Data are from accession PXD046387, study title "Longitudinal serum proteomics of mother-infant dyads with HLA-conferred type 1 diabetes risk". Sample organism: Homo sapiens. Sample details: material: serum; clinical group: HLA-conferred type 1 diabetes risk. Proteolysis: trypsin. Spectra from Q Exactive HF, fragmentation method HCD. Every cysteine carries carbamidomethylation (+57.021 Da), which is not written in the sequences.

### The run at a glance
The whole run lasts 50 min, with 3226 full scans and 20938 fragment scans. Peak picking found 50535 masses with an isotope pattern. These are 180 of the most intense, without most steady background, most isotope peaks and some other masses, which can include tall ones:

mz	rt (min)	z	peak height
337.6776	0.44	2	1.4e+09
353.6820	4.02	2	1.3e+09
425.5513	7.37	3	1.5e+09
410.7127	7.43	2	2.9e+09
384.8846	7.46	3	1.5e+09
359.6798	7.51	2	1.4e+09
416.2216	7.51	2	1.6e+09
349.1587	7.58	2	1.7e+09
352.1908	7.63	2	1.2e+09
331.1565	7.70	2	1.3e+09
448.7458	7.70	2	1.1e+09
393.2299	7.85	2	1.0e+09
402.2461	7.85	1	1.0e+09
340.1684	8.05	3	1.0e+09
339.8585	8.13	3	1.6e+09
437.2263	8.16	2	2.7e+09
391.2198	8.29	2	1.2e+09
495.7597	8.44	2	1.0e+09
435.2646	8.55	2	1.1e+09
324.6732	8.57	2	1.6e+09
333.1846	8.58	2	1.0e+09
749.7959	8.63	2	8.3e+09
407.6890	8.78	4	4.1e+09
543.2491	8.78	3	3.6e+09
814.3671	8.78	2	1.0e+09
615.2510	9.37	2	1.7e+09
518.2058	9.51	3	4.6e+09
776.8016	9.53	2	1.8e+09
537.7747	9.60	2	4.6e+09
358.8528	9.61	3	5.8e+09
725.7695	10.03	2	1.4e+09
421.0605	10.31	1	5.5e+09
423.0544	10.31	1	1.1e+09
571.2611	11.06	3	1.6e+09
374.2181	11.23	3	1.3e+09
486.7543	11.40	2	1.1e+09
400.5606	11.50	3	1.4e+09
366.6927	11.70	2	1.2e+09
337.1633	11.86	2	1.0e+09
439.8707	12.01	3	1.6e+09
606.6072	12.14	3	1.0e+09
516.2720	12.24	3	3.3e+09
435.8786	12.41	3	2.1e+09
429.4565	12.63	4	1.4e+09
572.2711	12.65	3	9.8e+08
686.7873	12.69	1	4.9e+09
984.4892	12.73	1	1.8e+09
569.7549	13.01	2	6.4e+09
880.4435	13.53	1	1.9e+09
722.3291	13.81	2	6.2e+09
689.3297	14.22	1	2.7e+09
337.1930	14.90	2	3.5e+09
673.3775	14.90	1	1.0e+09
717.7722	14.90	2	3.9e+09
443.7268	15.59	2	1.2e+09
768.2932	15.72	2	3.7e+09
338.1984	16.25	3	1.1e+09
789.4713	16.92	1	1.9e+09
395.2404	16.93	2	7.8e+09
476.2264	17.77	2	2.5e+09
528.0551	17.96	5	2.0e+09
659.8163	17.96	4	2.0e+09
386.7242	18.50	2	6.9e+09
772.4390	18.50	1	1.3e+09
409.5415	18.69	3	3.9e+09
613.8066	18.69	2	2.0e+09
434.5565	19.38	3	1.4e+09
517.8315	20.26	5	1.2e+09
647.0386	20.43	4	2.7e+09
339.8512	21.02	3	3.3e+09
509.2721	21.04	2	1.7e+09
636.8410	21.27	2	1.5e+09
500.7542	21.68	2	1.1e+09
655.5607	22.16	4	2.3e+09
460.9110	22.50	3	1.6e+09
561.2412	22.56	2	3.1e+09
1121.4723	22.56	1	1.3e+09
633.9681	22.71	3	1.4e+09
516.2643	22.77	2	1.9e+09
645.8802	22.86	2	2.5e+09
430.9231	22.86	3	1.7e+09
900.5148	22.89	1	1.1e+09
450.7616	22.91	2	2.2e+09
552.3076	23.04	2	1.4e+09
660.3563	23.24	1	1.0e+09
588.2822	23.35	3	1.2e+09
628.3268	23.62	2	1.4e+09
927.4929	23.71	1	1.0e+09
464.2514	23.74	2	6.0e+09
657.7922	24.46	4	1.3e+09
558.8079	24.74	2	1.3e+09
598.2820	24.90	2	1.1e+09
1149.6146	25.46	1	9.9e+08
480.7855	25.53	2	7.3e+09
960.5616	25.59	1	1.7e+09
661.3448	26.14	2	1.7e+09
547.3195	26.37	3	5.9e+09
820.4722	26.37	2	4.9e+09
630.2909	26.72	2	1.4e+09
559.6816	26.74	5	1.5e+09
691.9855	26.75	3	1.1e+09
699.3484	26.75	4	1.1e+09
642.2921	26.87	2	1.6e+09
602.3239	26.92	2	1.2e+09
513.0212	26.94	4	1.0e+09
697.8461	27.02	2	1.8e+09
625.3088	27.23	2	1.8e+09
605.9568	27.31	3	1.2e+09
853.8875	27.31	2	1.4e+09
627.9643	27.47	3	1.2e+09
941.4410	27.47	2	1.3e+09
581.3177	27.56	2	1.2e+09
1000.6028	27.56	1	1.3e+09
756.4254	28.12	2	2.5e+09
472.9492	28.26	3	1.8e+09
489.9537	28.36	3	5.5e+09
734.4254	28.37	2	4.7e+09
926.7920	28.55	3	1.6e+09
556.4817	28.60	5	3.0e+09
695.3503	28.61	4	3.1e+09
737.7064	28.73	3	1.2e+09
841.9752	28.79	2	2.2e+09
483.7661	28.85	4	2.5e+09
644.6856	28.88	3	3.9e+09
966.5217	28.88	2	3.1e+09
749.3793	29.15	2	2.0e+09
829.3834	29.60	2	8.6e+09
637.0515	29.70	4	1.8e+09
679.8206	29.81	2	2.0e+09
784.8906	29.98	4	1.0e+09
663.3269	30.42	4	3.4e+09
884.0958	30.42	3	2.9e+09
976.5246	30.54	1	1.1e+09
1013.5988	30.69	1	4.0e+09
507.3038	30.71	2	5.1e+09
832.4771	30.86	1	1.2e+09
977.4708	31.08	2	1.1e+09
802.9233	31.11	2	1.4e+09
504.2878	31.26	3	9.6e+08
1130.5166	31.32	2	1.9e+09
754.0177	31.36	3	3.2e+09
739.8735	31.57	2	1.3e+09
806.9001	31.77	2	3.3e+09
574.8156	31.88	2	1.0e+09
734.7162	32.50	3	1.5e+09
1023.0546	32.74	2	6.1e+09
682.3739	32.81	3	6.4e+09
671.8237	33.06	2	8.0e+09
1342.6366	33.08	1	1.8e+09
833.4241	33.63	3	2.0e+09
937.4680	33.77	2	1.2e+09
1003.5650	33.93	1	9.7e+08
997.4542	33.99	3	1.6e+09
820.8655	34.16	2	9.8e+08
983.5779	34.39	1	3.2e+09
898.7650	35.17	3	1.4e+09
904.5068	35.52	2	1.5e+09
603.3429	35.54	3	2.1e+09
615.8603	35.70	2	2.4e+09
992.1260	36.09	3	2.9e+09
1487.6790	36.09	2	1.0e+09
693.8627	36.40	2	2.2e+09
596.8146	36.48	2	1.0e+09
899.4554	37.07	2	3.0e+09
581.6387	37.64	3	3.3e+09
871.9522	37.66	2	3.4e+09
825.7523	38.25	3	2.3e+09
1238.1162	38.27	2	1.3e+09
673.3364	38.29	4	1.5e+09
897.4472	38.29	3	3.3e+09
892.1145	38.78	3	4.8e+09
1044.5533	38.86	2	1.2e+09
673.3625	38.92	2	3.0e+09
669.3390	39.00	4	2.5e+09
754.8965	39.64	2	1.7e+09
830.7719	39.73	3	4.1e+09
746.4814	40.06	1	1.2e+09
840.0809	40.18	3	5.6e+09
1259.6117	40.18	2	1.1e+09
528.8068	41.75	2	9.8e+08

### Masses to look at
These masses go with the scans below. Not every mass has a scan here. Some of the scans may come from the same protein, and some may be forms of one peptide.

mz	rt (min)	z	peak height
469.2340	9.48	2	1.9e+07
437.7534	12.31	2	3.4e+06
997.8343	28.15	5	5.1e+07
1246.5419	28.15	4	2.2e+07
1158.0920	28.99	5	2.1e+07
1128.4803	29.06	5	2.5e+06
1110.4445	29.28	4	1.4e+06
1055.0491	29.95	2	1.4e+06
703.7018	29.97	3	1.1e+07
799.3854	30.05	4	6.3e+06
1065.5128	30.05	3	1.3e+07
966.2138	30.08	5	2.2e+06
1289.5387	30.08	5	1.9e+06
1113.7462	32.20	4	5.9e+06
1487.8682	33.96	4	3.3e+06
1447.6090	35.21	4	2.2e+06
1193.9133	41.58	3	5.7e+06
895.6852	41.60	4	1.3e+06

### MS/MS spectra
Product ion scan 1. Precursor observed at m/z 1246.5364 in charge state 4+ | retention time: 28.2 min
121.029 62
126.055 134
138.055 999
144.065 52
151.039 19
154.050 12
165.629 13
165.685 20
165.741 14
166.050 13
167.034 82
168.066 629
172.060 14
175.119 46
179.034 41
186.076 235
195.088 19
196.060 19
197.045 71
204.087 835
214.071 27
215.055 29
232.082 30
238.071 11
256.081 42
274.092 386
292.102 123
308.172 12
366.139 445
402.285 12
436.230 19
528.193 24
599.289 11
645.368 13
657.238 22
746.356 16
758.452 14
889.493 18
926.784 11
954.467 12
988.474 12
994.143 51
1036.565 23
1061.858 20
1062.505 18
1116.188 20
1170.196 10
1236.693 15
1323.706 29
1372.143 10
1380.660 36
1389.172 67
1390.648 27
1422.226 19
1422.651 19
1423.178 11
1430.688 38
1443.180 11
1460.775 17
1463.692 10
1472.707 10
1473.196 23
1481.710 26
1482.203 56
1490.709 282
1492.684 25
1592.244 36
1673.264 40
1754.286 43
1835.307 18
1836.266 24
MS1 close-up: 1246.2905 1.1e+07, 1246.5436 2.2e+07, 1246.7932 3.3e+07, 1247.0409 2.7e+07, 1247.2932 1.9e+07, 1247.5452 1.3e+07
Fragment matches:
138.055	HexNAc fragment oxonium
144.065	HexNAc fragment oxonium
168.066	HexNAc-2H2O oxonium
175.119	y1
186.076	HexNAc-H2O oxonium
195.088	b2
204.087	HexNAc oxonium
274.092	NeuAc-H2O oxonium
292.102	NeuAc oxonium
308.172	b3
366.139	HexHexNAc oxonium
402.285	y3
436.230	b4
528.193	Hex2HexNAc oxonium
599.289	b5
645.368	y5
657.238	HexHexNAcNeuAc oxonium
746.356	b6
758.452	y6
889.493	y7
994.143	Y1^3
1036.565	y8
1061.858	Y2^3
1236.693	y10
1323.706	y11
1389.172	Y0^2
1460.775	y12
1490.709	Y1^2
1592.244	Y2^2
Call: HGIQYFNN[Glycan:HexNAc4Hex5NeuAc2]NTQHSSLFMLNEVKR at M+1 90%

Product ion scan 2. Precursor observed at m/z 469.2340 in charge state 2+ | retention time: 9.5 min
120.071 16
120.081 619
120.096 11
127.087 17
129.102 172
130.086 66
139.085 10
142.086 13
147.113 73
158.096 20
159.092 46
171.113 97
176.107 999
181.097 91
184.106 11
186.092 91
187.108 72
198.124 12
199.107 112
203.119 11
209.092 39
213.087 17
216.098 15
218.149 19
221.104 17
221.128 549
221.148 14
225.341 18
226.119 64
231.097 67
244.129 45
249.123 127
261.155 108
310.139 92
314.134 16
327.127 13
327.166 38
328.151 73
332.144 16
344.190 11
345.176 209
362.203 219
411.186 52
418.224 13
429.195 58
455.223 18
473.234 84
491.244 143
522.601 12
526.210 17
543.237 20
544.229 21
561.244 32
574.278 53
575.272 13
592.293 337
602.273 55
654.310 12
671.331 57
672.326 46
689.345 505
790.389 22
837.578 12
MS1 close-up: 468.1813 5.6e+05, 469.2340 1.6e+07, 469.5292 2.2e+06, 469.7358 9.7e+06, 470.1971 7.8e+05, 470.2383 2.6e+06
Fragment matches:
120.081	imm F
129.102	y1-H2O
130.086	y1-NH3
147.113	y1
171.113	int TP-CO
181.097	int TP-H2O
199.107	int TP
213.087	int TE-H2O
216.098	int TN
221.128	a2
231.097	int TE
244.129	y2-NH3
249.123	b2
261.155	y2
310.139	int PTE-H2O
314.134	int TET-H2O
328.151	int PTE
332.144	int TET
344.190	y3-H2O
345.176	y6^2
362.203	y3
429.195	int TPTE
473.234	y4-H2O
491.244	y4
543.237	int PTETN
574.278	y5-H2O
575.272	y5-NH3
592.293	y5
671.331	y6-H2O
672.326	y6-NH3
689.345	y6
790.389	y7
Call: FTPTETNK 99%

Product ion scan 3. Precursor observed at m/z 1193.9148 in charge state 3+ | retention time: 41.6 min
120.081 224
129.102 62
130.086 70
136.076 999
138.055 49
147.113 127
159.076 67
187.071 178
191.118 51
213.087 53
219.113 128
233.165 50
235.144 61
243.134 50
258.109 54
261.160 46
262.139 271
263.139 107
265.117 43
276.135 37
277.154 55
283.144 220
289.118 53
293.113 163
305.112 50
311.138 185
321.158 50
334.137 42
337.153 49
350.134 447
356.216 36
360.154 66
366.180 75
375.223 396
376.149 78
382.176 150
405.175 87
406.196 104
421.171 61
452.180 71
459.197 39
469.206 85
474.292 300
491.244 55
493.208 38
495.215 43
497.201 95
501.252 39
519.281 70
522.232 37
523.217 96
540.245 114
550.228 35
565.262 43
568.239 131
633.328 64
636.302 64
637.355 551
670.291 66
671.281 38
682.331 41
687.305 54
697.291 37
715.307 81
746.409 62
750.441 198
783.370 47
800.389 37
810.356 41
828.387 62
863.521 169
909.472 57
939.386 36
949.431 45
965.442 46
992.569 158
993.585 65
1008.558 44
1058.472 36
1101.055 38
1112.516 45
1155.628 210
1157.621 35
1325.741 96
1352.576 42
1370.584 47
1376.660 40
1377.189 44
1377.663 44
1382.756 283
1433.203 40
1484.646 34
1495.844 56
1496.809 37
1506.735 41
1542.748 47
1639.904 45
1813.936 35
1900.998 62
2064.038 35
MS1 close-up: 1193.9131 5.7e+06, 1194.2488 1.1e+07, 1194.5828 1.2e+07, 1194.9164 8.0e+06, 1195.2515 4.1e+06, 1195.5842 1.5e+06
Fragment matches:
120.081	imm F
129.102	y1-H2O
130.086	y1-NH3
136.076	imm Y
147.113	y1
159.076	a2
187.071	b2
191.118	int FA-CO
219.113	int FA
233.165	int FL-CO
235.144	int YV-CO
243.134	int LE
261.160	int FL
262.139	y2
263.139	int YV
265.117	int TY
277.154	int LY
283.144	int YF-CO
293.113	int EY
311.138	int YF
350.134	b3
356.216	int ELI
366.180	int FAF
375.223	y3
382.176	int YFA
406.196	int LYE
459.197	int YGTH
469.206	a4
474.292	y4
497.201	b4
519.281	int LYEL
540.245	a5
550.228	b5-H2O
568.239	b5
637.355	y5
697.291	b6-H2O
715.307	b6
750.441	y6
828.387	b7
863.521	y7
992.569	y8
1058.472	b9
1101.055	y20^2
1155.628	y9
1325.741	y11
1376.660	y25^2
1382.756	y12
1433.203	y26^2
1495.844	y13
1506.735	y27^2
1639.904	y15
1813.936	y17
1900.998	y18
2064.038	y19
Call: GEYFAFLETYGTHYSSSGSLGGLYELIYVLDK 99%

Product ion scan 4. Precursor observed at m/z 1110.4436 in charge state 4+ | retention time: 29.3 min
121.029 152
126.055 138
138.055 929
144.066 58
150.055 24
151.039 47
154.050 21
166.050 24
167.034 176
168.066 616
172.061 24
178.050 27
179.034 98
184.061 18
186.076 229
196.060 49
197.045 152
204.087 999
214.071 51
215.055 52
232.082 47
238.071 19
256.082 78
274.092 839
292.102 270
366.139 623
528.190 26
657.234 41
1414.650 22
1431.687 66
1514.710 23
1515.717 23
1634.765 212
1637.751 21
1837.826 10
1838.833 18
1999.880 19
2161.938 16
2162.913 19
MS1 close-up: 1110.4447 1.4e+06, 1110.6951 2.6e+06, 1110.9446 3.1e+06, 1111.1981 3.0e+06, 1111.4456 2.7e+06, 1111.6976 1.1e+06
Fragment matches: no assignments
Call: none found

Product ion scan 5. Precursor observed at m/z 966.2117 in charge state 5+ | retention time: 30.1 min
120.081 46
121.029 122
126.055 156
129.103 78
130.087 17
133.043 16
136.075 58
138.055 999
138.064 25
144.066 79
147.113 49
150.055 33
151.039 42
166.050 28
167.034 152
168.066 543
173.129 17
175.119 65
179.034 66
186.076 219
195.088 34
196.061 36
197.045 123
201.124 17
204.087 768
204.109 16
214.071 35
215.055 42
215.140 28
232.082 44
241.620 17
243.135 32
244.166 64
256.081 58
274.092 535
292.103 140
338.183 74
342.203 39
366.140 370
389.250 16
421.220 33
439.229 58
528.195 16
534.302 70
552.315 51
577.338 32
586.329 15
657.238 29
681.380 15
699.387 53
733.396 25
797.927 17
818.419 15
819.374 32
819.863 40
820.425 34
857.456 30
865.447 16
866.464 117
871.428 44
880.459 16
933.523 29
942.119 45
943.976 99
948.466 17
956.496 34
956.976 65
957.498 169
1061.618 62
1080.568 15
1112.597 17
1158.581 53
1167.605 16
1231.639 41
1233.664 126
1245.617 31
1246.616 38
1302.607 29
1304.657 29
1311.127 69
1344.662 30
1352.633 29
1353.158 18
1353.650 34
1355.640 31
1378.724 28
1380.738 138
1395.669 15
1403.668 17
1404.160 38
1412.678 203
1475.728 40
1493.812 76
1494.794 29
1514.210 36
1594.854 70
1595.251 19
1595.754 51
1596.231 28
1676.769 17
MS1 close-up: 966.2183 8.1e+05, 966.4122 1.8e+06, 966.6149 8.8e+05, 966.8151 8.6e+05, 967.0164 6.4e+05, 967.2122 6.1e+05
Fragment matches:
120.081	imm F
129.103	y1-H2O
130.087	y1-NH3
136.075	imm Y
138.055	HexNAc fragment oxonium
144.066	HexNAc fragment oxonium
147.113	y1
168.066	HexNAc-2H2O oxonium
173.129	int SL-CO
186.076	HexNAc-H2O oxonium
195.088	b2
201.124	int SL
204.087	HexNAc oxonium
274.092	NeuAc-H2O oxonium
292.103	NeuAc oxonium
366.140	HexHexNAc oxonium
528.195	Hex2HexNAc oxonium
657.238	HexHexNAcNeuAc oxonium
733.396	y6
880.459	y7
942.119	Y1^3
1080.568	y9
1167.605	y10
1304.657	y11
1311.127	Y0^2
1412.678	Y1^2
1514.210	Y2^2
1595.251	Y3^2
1595.754	Y3^2 isotope
Call: HGIQYFNN[Glycan:HexNAc4Hex5NeuAc2]NTQHSSLFMLNEVK at M+1 90%

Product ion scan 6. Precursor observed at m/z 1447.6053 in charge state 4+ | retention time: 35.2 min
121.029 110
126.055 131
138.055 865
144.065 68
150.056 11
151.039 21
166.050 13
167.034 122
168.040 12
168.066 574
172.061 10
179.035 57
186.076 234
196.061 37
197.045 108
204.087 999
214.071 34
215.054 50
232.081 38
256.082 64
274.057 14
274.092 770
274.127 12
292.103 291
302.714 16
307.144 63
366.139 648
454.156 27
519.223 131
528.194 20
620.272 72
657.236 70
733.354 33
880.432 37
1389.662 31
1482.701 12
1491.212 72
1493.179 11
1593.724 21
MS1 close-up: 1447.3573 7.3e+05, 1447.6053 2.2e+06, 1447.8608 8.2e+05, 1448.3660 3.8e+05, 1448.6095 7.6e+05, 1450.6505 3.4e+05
Fragment matches: no assignments
Call: no peptide assigned

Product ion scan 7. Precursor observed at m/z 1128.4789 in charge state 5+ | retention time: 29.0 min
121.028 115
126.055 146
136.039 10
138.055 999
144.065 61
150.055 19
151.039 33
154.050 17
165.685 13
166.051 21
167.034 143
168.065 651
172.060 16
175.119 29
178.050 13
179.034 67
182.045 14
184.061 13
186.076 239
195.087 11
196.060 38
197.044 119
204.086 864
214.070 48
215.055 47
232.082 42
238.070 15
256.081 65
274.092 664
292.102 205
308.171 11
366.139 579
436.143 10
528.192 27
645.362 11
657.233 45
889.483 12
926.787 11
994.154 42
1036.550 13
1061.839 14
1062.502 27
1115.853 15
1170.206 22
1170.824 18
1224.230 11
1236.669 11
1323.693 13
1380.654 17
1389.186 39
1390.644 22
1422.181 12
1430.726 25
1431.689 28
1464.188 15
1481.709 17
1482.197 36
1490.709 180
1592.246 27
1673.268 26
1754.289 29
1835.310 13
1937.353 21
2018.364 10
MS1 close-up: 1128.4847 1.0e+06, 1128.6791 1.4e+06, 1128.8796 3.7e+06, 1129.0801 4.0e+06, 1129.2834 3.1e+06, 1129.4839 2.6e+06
Fragment matches:
138.055	HexNAc fragment oxonium
144.065	HexNAc fragment oxonium
168.065	HexNAc-2H2O oxonium
175.119	y1
186.076	HexNAc-H2O oxonium
195.087	b2
204.086	HexNAc oxonium
274.092	NeuAc-H2O oxonium
292.102	NeuAc oxonium
308.171	b3
366.139	HexHexNAc oxonium
528.192	Hex2HexNAc oxonium
645.362	y5
657.233	HexHexNAcNeuAc oxonium
889.483	y7
994.154	Y1^3
1036.550	y8
1061.839	Y2^3
1115.853	Y3^3
1236.669	y10
1323.693	y11
1389.186	Y0^2
1490.709	Y1^2
1592.246	Y2^2
1673.268	Y3^2
1754.289	Y4^2
1835.310	Y5^2
Call: HGIQYFNN[Glycan:HexNAc5Hex6NeuAc3]NTQHSSLFMLNEVKR 90%

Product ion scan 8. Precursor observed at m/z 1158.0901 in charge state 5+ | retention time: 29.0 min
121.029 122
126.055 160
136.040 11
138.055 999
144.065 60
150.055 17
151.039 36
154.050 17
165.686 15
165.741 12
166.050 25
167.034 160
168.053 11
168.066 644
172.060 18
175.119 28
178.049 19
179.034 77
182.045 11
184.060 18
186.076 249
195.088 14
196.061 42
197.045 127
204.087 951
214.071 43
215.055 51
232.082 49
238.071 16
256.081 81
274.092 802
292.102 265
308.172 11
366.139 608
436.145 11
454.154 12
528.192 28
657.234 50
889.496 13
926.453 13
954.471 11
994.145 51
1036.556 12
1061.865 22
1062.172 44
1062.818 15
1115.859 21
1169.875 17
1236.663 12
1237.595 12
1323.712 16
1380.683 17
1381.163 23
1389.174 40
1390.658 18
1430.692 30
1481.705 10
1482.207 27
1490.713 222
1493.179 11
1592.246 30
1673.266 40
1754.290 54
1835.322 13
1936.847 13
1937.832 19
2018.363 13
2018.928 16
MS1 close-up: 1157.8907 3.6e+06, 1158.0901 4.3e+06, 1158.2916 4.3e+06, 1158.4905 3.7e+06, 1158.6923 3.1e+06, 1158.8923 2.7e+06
Fragment matches:
138.055	HexNAc fragment oxonium
144.065	HexNAc fragment oxonium
168.066	HexNAc-2H2O oxonium
175.119	y1
186.076	HexNAc-H2O oxonium
195.088	b2
204.087	HexNAc oxonium
274.092	NeuAc-H2O oxonium
292.102	NeuAc oxonium
308.172	b3
366.139	HexHexNAc oxonium
528.192	Hex2HexNAc oxonium
657.234	HexHexNAcNeuAc oxonium
889.496	y7
926.453	Y0^3
994.145	Y1^3
1036.556	y8
1115.859	Y3^3
1169.875	Y4^3
1323.712	y11
1389.174	Y0^2
1490.713	Y1^2
1592.246	Y2^2
1835.322	Y5^2
Call: HGIQYFNNNTQHSSLFMLNEVKR, glycosylated (about 3009 Da of glycan, composition uncertain) 90%

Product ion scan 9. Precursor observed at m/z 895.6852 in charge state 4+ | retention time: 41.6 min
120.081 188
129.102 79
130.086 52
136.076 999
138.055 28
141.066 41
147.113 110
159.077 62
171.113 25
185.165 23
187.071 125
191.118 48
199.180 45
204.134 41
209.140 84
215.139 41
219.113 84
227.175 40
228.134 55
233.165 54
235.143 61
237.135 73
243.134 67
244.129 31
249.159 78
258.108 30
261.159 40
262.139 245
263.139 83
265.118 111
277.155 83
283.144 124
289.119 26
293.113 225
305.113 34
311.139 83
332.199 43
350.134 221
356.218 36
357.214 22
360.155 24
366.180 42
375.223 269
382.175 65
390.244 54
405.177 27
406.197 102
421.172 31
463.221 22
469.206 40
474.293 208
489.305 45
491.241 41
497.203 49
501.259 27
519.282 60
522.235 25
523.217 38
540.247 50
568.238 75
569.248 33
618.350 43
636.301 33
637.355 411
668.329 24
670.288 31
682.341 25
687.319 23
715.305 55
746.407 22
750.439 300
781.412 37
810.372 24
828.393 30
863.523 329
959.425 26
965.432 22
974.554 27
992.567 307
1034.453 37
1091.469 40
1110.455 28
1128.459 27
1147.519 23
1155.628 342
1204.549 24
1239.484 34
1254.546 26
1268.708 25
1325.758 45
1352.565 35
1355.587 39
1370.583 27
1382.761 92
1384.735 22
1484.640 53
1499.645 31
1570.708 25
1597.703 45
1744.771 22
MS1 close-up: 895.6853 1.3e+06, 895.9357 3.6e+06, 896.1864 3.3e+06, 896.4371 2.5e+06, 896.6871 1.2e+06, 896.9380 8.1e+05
The same neutral mass as scan 3, at another charge and at about the same time. Shared peaks include that scan's y3, y4, y5, y6, y7, y8, y9 and y12.
Fragment matches:
120.081	imm F
129.102	y1-H2O
130.086	y1-NH3
136.076	imm Y
147.113	y1
159.077	a2
171.113	int LG
187.071	b2
191.118	int FA-CO
199.180	int LI-CO
215.139	int LE-CO
219.113	int FA
227.175	int LI
228.134	int LGG
233.165	int FL-CO
235.143	int YV-CO
243.134	int LE
244.129	y2-H2O
249.159	int LY-CO
261.159	int FL
262.139	y2
263.139	int YV
265.118	int TY
277.155	int LY
283.144	int YF-CO
293.113	int EY
311.139	int YF
332.199	int AFL
350.134	b3
356.218	int ELI
357.214	y3-H2O
366.180	int FAF
375.223	y3
382.175	int YFA
406.197	int LYE
463.221	int GLYE
469.206	a4
474.293	y4
489.305	int LIYV
497.203	b4
519.282	int LYEL
540.247	a5
568.238	b5
637.355	y5
715.305	b6
750.439	y6
828.393	b7
863.523	y7
974.554	y8-H2O
992.567	y8
1155.628	y9
1268.708	y10
1382.761	y12
Call: GEYFAFLETYGTHYSSSGSLGGLYELIYVLDK 99%

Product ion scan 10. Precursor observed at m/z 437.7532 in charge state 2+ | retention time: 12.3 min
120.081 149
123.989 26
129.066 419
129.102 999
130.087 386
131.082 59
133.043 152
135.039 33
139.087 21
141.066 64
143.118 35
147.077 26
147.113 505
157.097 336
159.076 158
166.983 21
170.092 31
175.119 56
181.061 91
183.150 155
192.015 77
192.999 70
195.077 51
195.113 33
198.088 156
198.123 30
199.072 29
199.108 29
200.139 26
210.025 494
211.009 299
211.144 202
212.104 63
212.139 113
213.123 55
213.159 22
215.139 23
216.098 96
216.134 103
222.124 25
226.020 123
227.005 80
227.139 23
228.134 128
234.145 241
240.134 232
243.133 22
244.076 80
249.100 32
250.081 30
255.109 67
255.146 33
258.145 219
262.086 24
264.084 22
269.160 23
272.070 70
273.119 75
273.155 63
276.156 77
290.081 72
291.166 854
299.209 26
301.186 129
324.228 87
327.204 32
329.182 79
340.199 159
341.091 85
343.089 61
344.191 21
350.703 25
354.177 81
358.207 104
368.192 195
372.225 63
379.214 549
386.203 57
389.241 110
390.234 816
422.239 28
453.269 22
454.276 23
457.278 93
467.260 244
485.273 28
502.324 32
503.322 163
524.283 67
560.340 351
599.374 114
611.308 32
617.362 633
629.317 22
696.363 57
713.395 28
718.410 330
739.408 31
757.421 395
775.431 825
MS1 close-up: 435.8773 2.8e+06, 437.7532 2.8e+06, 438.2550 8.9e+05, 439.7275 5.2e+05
Fragment matches:
129.102	a2
130.087	y1-NH3
131.082	int GT-CO
139.087	b2-H2O
141.066	int GT-H2O
147.113	y1
157.097	b2
159.076	int GT
198.088	int GTG-H2O
213.159	int IV
216.098	int GTG
216.134	y2-H2O
228.134	int GGI
234.145	y2
240.134	b3-H2O
258.145	b3
273.119	int GTGG
273.155	y3-H2O
291.166	y3
327.204	int GGIV
329.182	int TGGI
350.703	y8-H2O^2
354.177	b5-H2O
372.225	y4-H2O
379.214	y9-H2O^2
390.234	y4
457.278	a6
467.260	b6-H2O
485.273	b6
503.322	y5
560.340	y6
617.362	y7
718.410	y8
757.421	y9-H2O
775.431	y9
Call: VGTGGIVGSK 99%

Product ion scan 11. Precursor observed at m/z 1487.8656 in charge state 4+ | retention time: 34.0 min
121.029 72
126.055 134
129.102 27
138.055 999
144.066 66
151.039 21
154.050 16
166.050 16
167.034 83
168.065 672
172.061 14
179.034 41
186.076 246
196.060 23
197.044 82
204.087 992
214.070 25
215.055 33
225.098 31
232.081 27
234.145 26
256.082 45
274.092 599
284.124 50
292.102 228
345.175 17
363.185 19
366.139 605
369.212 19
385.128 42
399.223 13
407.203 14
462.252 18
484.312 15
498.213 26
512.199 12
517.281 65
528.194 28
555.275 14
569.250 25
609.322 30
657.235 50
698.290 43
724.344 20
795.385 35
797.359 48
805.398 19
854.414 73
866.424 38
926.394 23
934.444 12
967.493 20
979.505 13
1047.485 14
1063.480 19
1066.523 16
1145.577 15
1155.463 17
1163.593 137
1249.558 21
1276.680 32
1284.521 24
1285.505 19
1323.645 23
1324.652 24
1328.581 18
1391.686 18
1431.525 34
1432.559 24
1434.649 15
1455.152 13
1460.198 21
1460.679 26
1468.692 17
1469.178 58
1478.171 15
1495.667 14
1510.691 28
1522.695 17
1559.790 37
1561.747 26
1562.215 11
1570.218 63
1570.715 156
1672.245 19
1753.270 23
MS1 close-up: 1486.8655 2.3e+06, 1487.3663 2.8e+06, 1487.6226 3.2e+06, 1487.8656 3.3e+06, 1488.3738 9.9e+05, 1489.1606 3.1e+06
Fragment matches:
129.102	y1-H2O
138.055	HexNAc fragment oxonium
144.066	HexNAc fragment oxonium
168.065	HexNAc-2H2O oxonium
186.076	HexNAc-H2O oxonium
204.087	HexNAc oxonium
234.145	b4-NH3^2
366.139	HexHexNAc oxonium
484.312	b4
512.199	HexHexNAcFuc oxonium
517.281	y4
528.194	Hex2HexNAc oxonium
805.398	y6
934.444	y7
1063.480	y8
1249.558	y9
1468.692	Y0^2
1570.218	Y1^2
1570.715	Y1^2 isotope
Call: LKELPGVCNETMMALWEECKPCLK carrying about 3010 Da of N-glycan of unsettled composition, taking the precursor as the M+2 isotope peak 90%

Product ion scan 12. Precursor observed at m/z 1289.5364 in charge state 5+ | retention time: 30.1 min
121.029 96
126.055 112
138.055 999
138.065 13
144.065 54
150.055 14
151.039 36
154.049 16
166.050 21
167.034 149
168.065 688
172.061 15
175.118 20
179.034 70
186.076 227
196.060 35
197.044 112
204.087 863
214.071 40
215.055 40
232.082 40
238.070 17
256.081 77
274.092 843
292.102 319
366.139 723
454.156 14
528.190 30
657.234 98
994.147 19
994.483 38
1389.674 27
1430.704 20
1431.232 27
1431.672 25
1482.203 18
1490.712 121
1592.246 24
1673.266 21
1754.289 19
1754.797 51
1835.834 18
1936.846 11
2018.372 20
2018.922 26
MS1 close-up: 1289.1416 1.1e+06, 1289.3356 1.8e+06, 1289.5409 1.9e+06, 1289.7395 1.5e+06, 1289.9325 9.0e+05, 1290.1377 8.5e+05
Fragment matches: no assignments
Call: no peptide assigned

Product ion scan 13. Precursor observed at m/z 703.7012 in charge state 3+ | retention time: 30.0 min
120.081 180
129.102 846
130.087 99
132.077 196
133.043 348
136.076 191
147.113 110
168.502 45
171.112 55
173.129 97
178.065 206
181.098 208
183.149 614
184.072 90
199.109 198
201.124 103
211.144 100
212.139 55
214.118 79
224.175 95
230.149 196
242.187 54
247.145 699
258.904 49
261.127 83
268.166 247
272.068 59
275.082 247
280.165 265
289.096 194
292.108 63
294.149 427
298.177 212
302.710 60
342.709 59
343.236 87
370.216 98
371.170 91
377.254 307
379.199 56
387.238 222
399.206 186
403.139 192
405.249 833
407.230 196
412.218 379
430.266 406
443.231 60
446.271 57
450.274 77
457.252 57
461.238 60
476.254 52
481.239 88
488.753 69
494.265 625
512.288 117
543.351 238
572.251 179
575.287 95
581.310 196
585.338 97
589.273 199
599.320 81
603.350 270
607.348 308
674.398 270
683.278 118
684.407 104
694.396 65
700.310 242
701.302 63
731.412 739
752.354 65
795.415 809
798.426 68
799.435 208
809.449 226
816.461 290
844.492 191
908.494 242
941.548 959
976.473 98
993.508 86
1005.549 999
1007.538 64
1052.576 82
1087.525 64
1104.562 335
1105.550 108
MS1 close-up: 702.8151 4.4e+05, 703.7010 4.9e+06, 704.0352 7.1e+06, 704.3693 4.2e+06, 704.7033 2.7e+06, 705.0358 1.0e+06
Fragment matches:
129.102	y1-H2O
130.087	y1-NH3
133.043	imm C(cam)
136.076	imm Y
147.113	y1
224.175	b2-H2O
230.149	y2-CH4SO
242.187	b2
268.166	int PLG
280.165	int PTV-H2O
294.149	y2
298.177	int PTV
342.709	b6-H2O^2
343.236	y3-CH4SO
377.254	a3
387.238	b3-H2O
399.206	int PLGM
403.139	int NCQ
405.249	b3
407.230	y3
412.218	int PTVN
430.266	y4-CH4SO
461.238	int YPTV
476.254	y4-H2O
488.753	b8^2
494.265	y4
512.288	int PLGMI
543.351	y5-CH4SO
572.251	int PTVNC
585.338	b5-H2O
599.320	int PLGMIS
603.350	b5
607.348	y5
684.407	b6-H2O
700.310	int PTVNCQ
731.412	y7-CH4SO
795.415	y7
799.435	b7-NH3
816.461	b7
844.492	y8-CH4SO
908.494	y8
941.548	y9-CH4SO
1005.549	y9
1087.525	b9-NH3
1104.562	b9
Call: KIYPTVNCQPLGMISLM[Oxidation]K 99%

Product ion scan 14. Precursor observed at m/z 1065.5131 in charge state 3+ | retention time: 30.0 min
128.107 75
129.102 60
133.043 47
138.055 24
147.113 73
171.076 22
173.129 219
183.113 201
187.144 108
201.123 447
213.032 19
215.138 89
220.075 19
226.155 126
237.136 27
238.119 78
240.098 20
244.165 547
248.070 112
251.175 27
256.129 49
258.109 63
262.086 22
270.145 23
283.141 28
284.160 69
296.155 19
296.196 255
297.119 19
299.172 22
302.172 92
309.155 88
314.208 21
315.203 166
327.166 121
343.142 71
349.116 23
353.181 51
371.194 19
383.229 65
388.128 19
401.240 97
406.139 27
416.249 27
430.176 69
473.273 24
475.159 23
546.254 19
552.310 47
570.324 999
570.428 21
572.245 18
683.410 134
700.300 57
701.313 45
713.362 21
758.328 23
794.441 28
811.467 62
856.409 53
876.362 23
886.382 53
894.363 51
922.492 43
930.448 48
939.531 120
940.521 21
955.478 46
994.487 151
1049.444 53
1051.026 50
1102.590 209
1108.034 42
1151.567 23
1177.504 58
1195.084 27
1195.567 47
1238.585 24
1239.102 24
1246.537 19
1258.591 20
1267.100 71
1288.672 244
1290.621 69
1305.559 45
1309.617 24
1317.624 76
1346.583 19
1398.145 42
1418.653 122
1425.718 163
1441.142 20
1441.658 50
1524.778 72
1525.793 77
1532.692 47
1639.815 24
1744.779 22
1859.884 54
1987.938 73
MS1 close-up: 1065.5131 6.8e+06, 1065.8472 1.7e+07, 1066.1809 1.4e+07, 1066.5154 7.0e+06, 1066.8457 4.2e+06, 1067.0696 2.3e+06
Fragment matches:
129.102	y1-H2O
133.043	imm C(cam)
147.113	y1
173.129	a2
183.113	b2-H2O
187.144	int TI-CO
201.123	b2
215.138	int TI
220.075	int SC-CO
226.155	y2-H2O
237.136	y5^2
238.119	int PGT-H2O
244.165	y2
248.070	int SC
256.129	int PGT
262.086	int CT
270.145	int TAP
284.160	int TIS-H2O
296.196	b3-H2O
299.172	int IGAG
302.172	int TIS
314.208	b3
315.203	y3
327.166	int PGTA
349.116	int SCT
383.229	b4-H2O
401.240	b4
406.139	int SCTG
416.249	y4
473.273	y5
552.310	y6-H2O
570.324	y6
683.410	y7
713.362	y12^2
794.441	y8-NH3
811.467	y8
922.492	y9-NH3
930.448	y16^2
939.531	y9
994.487	y18^2
1051.026	y19^2
1102.590	y10
1108.034	y20^2
1151.567	y21^2
1195.084	y22^2
1238.585	y23^2
1258.591	y24-NH3^2
1267.100	y24^2
1288.672	y11
1317.624	y25^2
1425.718	y12
1441.142	y27^2
1524.778	y13
1525.793	y13 isotope
1639.815	y14
1859.884	y16
1987.938	y18
Call: VTISCTGSSSNIGAGYDVHWYQQLPGTAPK 99%

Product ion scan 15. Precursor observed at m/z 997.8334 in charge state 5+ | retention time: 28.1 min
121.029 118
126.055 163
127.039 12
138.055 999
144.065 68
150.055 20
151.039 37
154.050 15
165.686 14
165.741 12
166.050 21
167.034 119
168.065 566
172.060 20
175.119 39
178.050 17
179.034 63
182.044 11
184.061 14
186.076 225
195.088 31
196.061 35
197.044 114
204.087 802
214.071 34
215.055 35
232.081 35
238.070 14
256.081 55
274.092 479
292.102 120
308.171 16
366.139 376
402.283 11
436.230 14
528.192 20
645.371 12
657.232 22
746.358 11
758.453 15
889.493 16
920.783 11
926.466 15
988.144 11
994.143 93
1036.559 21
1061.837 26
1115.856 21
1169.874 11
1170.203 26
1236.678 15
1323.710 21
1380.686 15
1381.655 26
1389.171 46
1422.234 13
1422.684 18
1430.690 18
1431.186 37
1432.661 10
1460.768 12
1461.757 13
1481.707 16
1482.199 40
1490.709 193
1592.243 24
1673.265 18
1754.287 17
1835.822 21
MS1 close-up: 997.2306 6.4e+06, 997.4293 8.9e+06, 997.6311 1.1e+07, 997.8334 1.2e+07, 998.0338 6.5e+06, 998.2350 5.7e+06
Fragment matches:
138.055	HexNAc fragment oxonium
144.065	HexNAc fragment oxonium
168.065	HexNAc-2H2O oxonium
175.119	y1
186.076	HexNAc-H2O oxonium
195.088	b2
204.087	HexNAc oxonium
274.092	NeuAc-H2O oxonium
292.102	NeuAc oxonium
308.171	b3
366.139	HexHexNAc oxonium
402.283	y3
436.230	b4
528.192	Hex2HexNAc oxonium
645.371	y5
657.232	HexHexNAcNeuAc oxonium
746.358	b6
758.453	y6
889.493	y7
926.466	Y0^3
994.143	Y1^3
1036.559	y8
1061.837	Y2^3
1115.856	Y3^3
1169.874	Y4^3
1170.203	Y4^3 isotope
1236.678	y10
1323.710	y11
1389.171	Y0^2
1460.768	y12
Call: HGIQYFNNNTQHSSLFMLNEVKR, glycosylated (about 2206 Da of glycan, composition uncertain), taking the precursor as the M+2 isotope peak 90%

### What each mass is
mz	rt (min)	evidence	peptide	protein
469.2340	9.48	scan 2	FTPTETNK	C9
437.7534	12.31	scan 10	VGTGGIVGSK	IGLV9-49
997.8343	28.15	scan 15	HGIQYFNNNTQHSSLFMLNEVKR, glycosylated (about 2206 Da of glycan, composition uncertain), taking the precursor as the M+2 isotope peak	KNG1
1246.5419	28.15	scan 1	HGIQYFNN[Glycan:HexNAc4Hex5NeuAc2]NTQHSSLFMLNEVKR at M+1	KNG1
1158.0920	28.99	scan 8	HGIQYFNNNTQHSSLFMLNEVKR carrying about 3009 Da of N-glycan of unsettled composition	KNG1
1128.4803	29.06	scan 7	HGIQYFNN[Glycan:HexNAc5Hex6NeuAc3]NTQHSSLFMLNEVKR	KNG1
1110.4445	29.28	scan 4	not assigned	-
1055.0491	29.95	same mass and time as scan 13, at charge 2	KIYPTVNCQPLGMISLM[Oxidation]K	KNG1
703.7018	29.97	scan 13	KIYPTVNCQPLGMISLM[Oxidation]K	KNG1
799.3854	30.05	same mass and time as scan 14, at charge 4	VTISCTGSSSNIGAGYDVHWYQQLPGTAPK	IGLV1-40
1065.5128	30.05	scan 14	VTISCTGSSSNIGAGYDVHWYQQLPGTAPK	IGLV1-40
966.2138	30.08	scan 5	HGIQYFNN[Glycan:HexNAc4Hex5NeuAc2]NTQHSSLFMLNEVK at M+1	KNG1
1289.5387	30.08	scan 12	not assigned	-
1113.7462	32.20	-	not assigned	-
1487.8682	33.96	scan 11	LKELPGVCNETMMALWEECKPCLK, glycosylated (about 3010 Da of glycan, composition uncertain), taking the precursor as the M+2 isotope peak	CLU
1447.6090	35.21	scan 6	not assigned	-
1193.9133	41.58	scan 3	GEYFAFLETYGTHYSSSGSLGGLYELIYVLDK	C9
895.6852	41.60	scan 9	GEYFAFLETYGTHYSSSGSLGGLYELIYVLDK	C9

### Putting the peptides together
- Scans 1, 5, 7, 8, 13 and 15: 3 peptides of Kininogen-1 (KNG1, P01042). These scans cover residues 162-184 and 363-380 of its 644 residues.
- Scans 2, 3 and 9: 2 peptides of Complement component C9 (C9, P02748). These scans cover residues 243-250 and 333-364 of its 559 residues.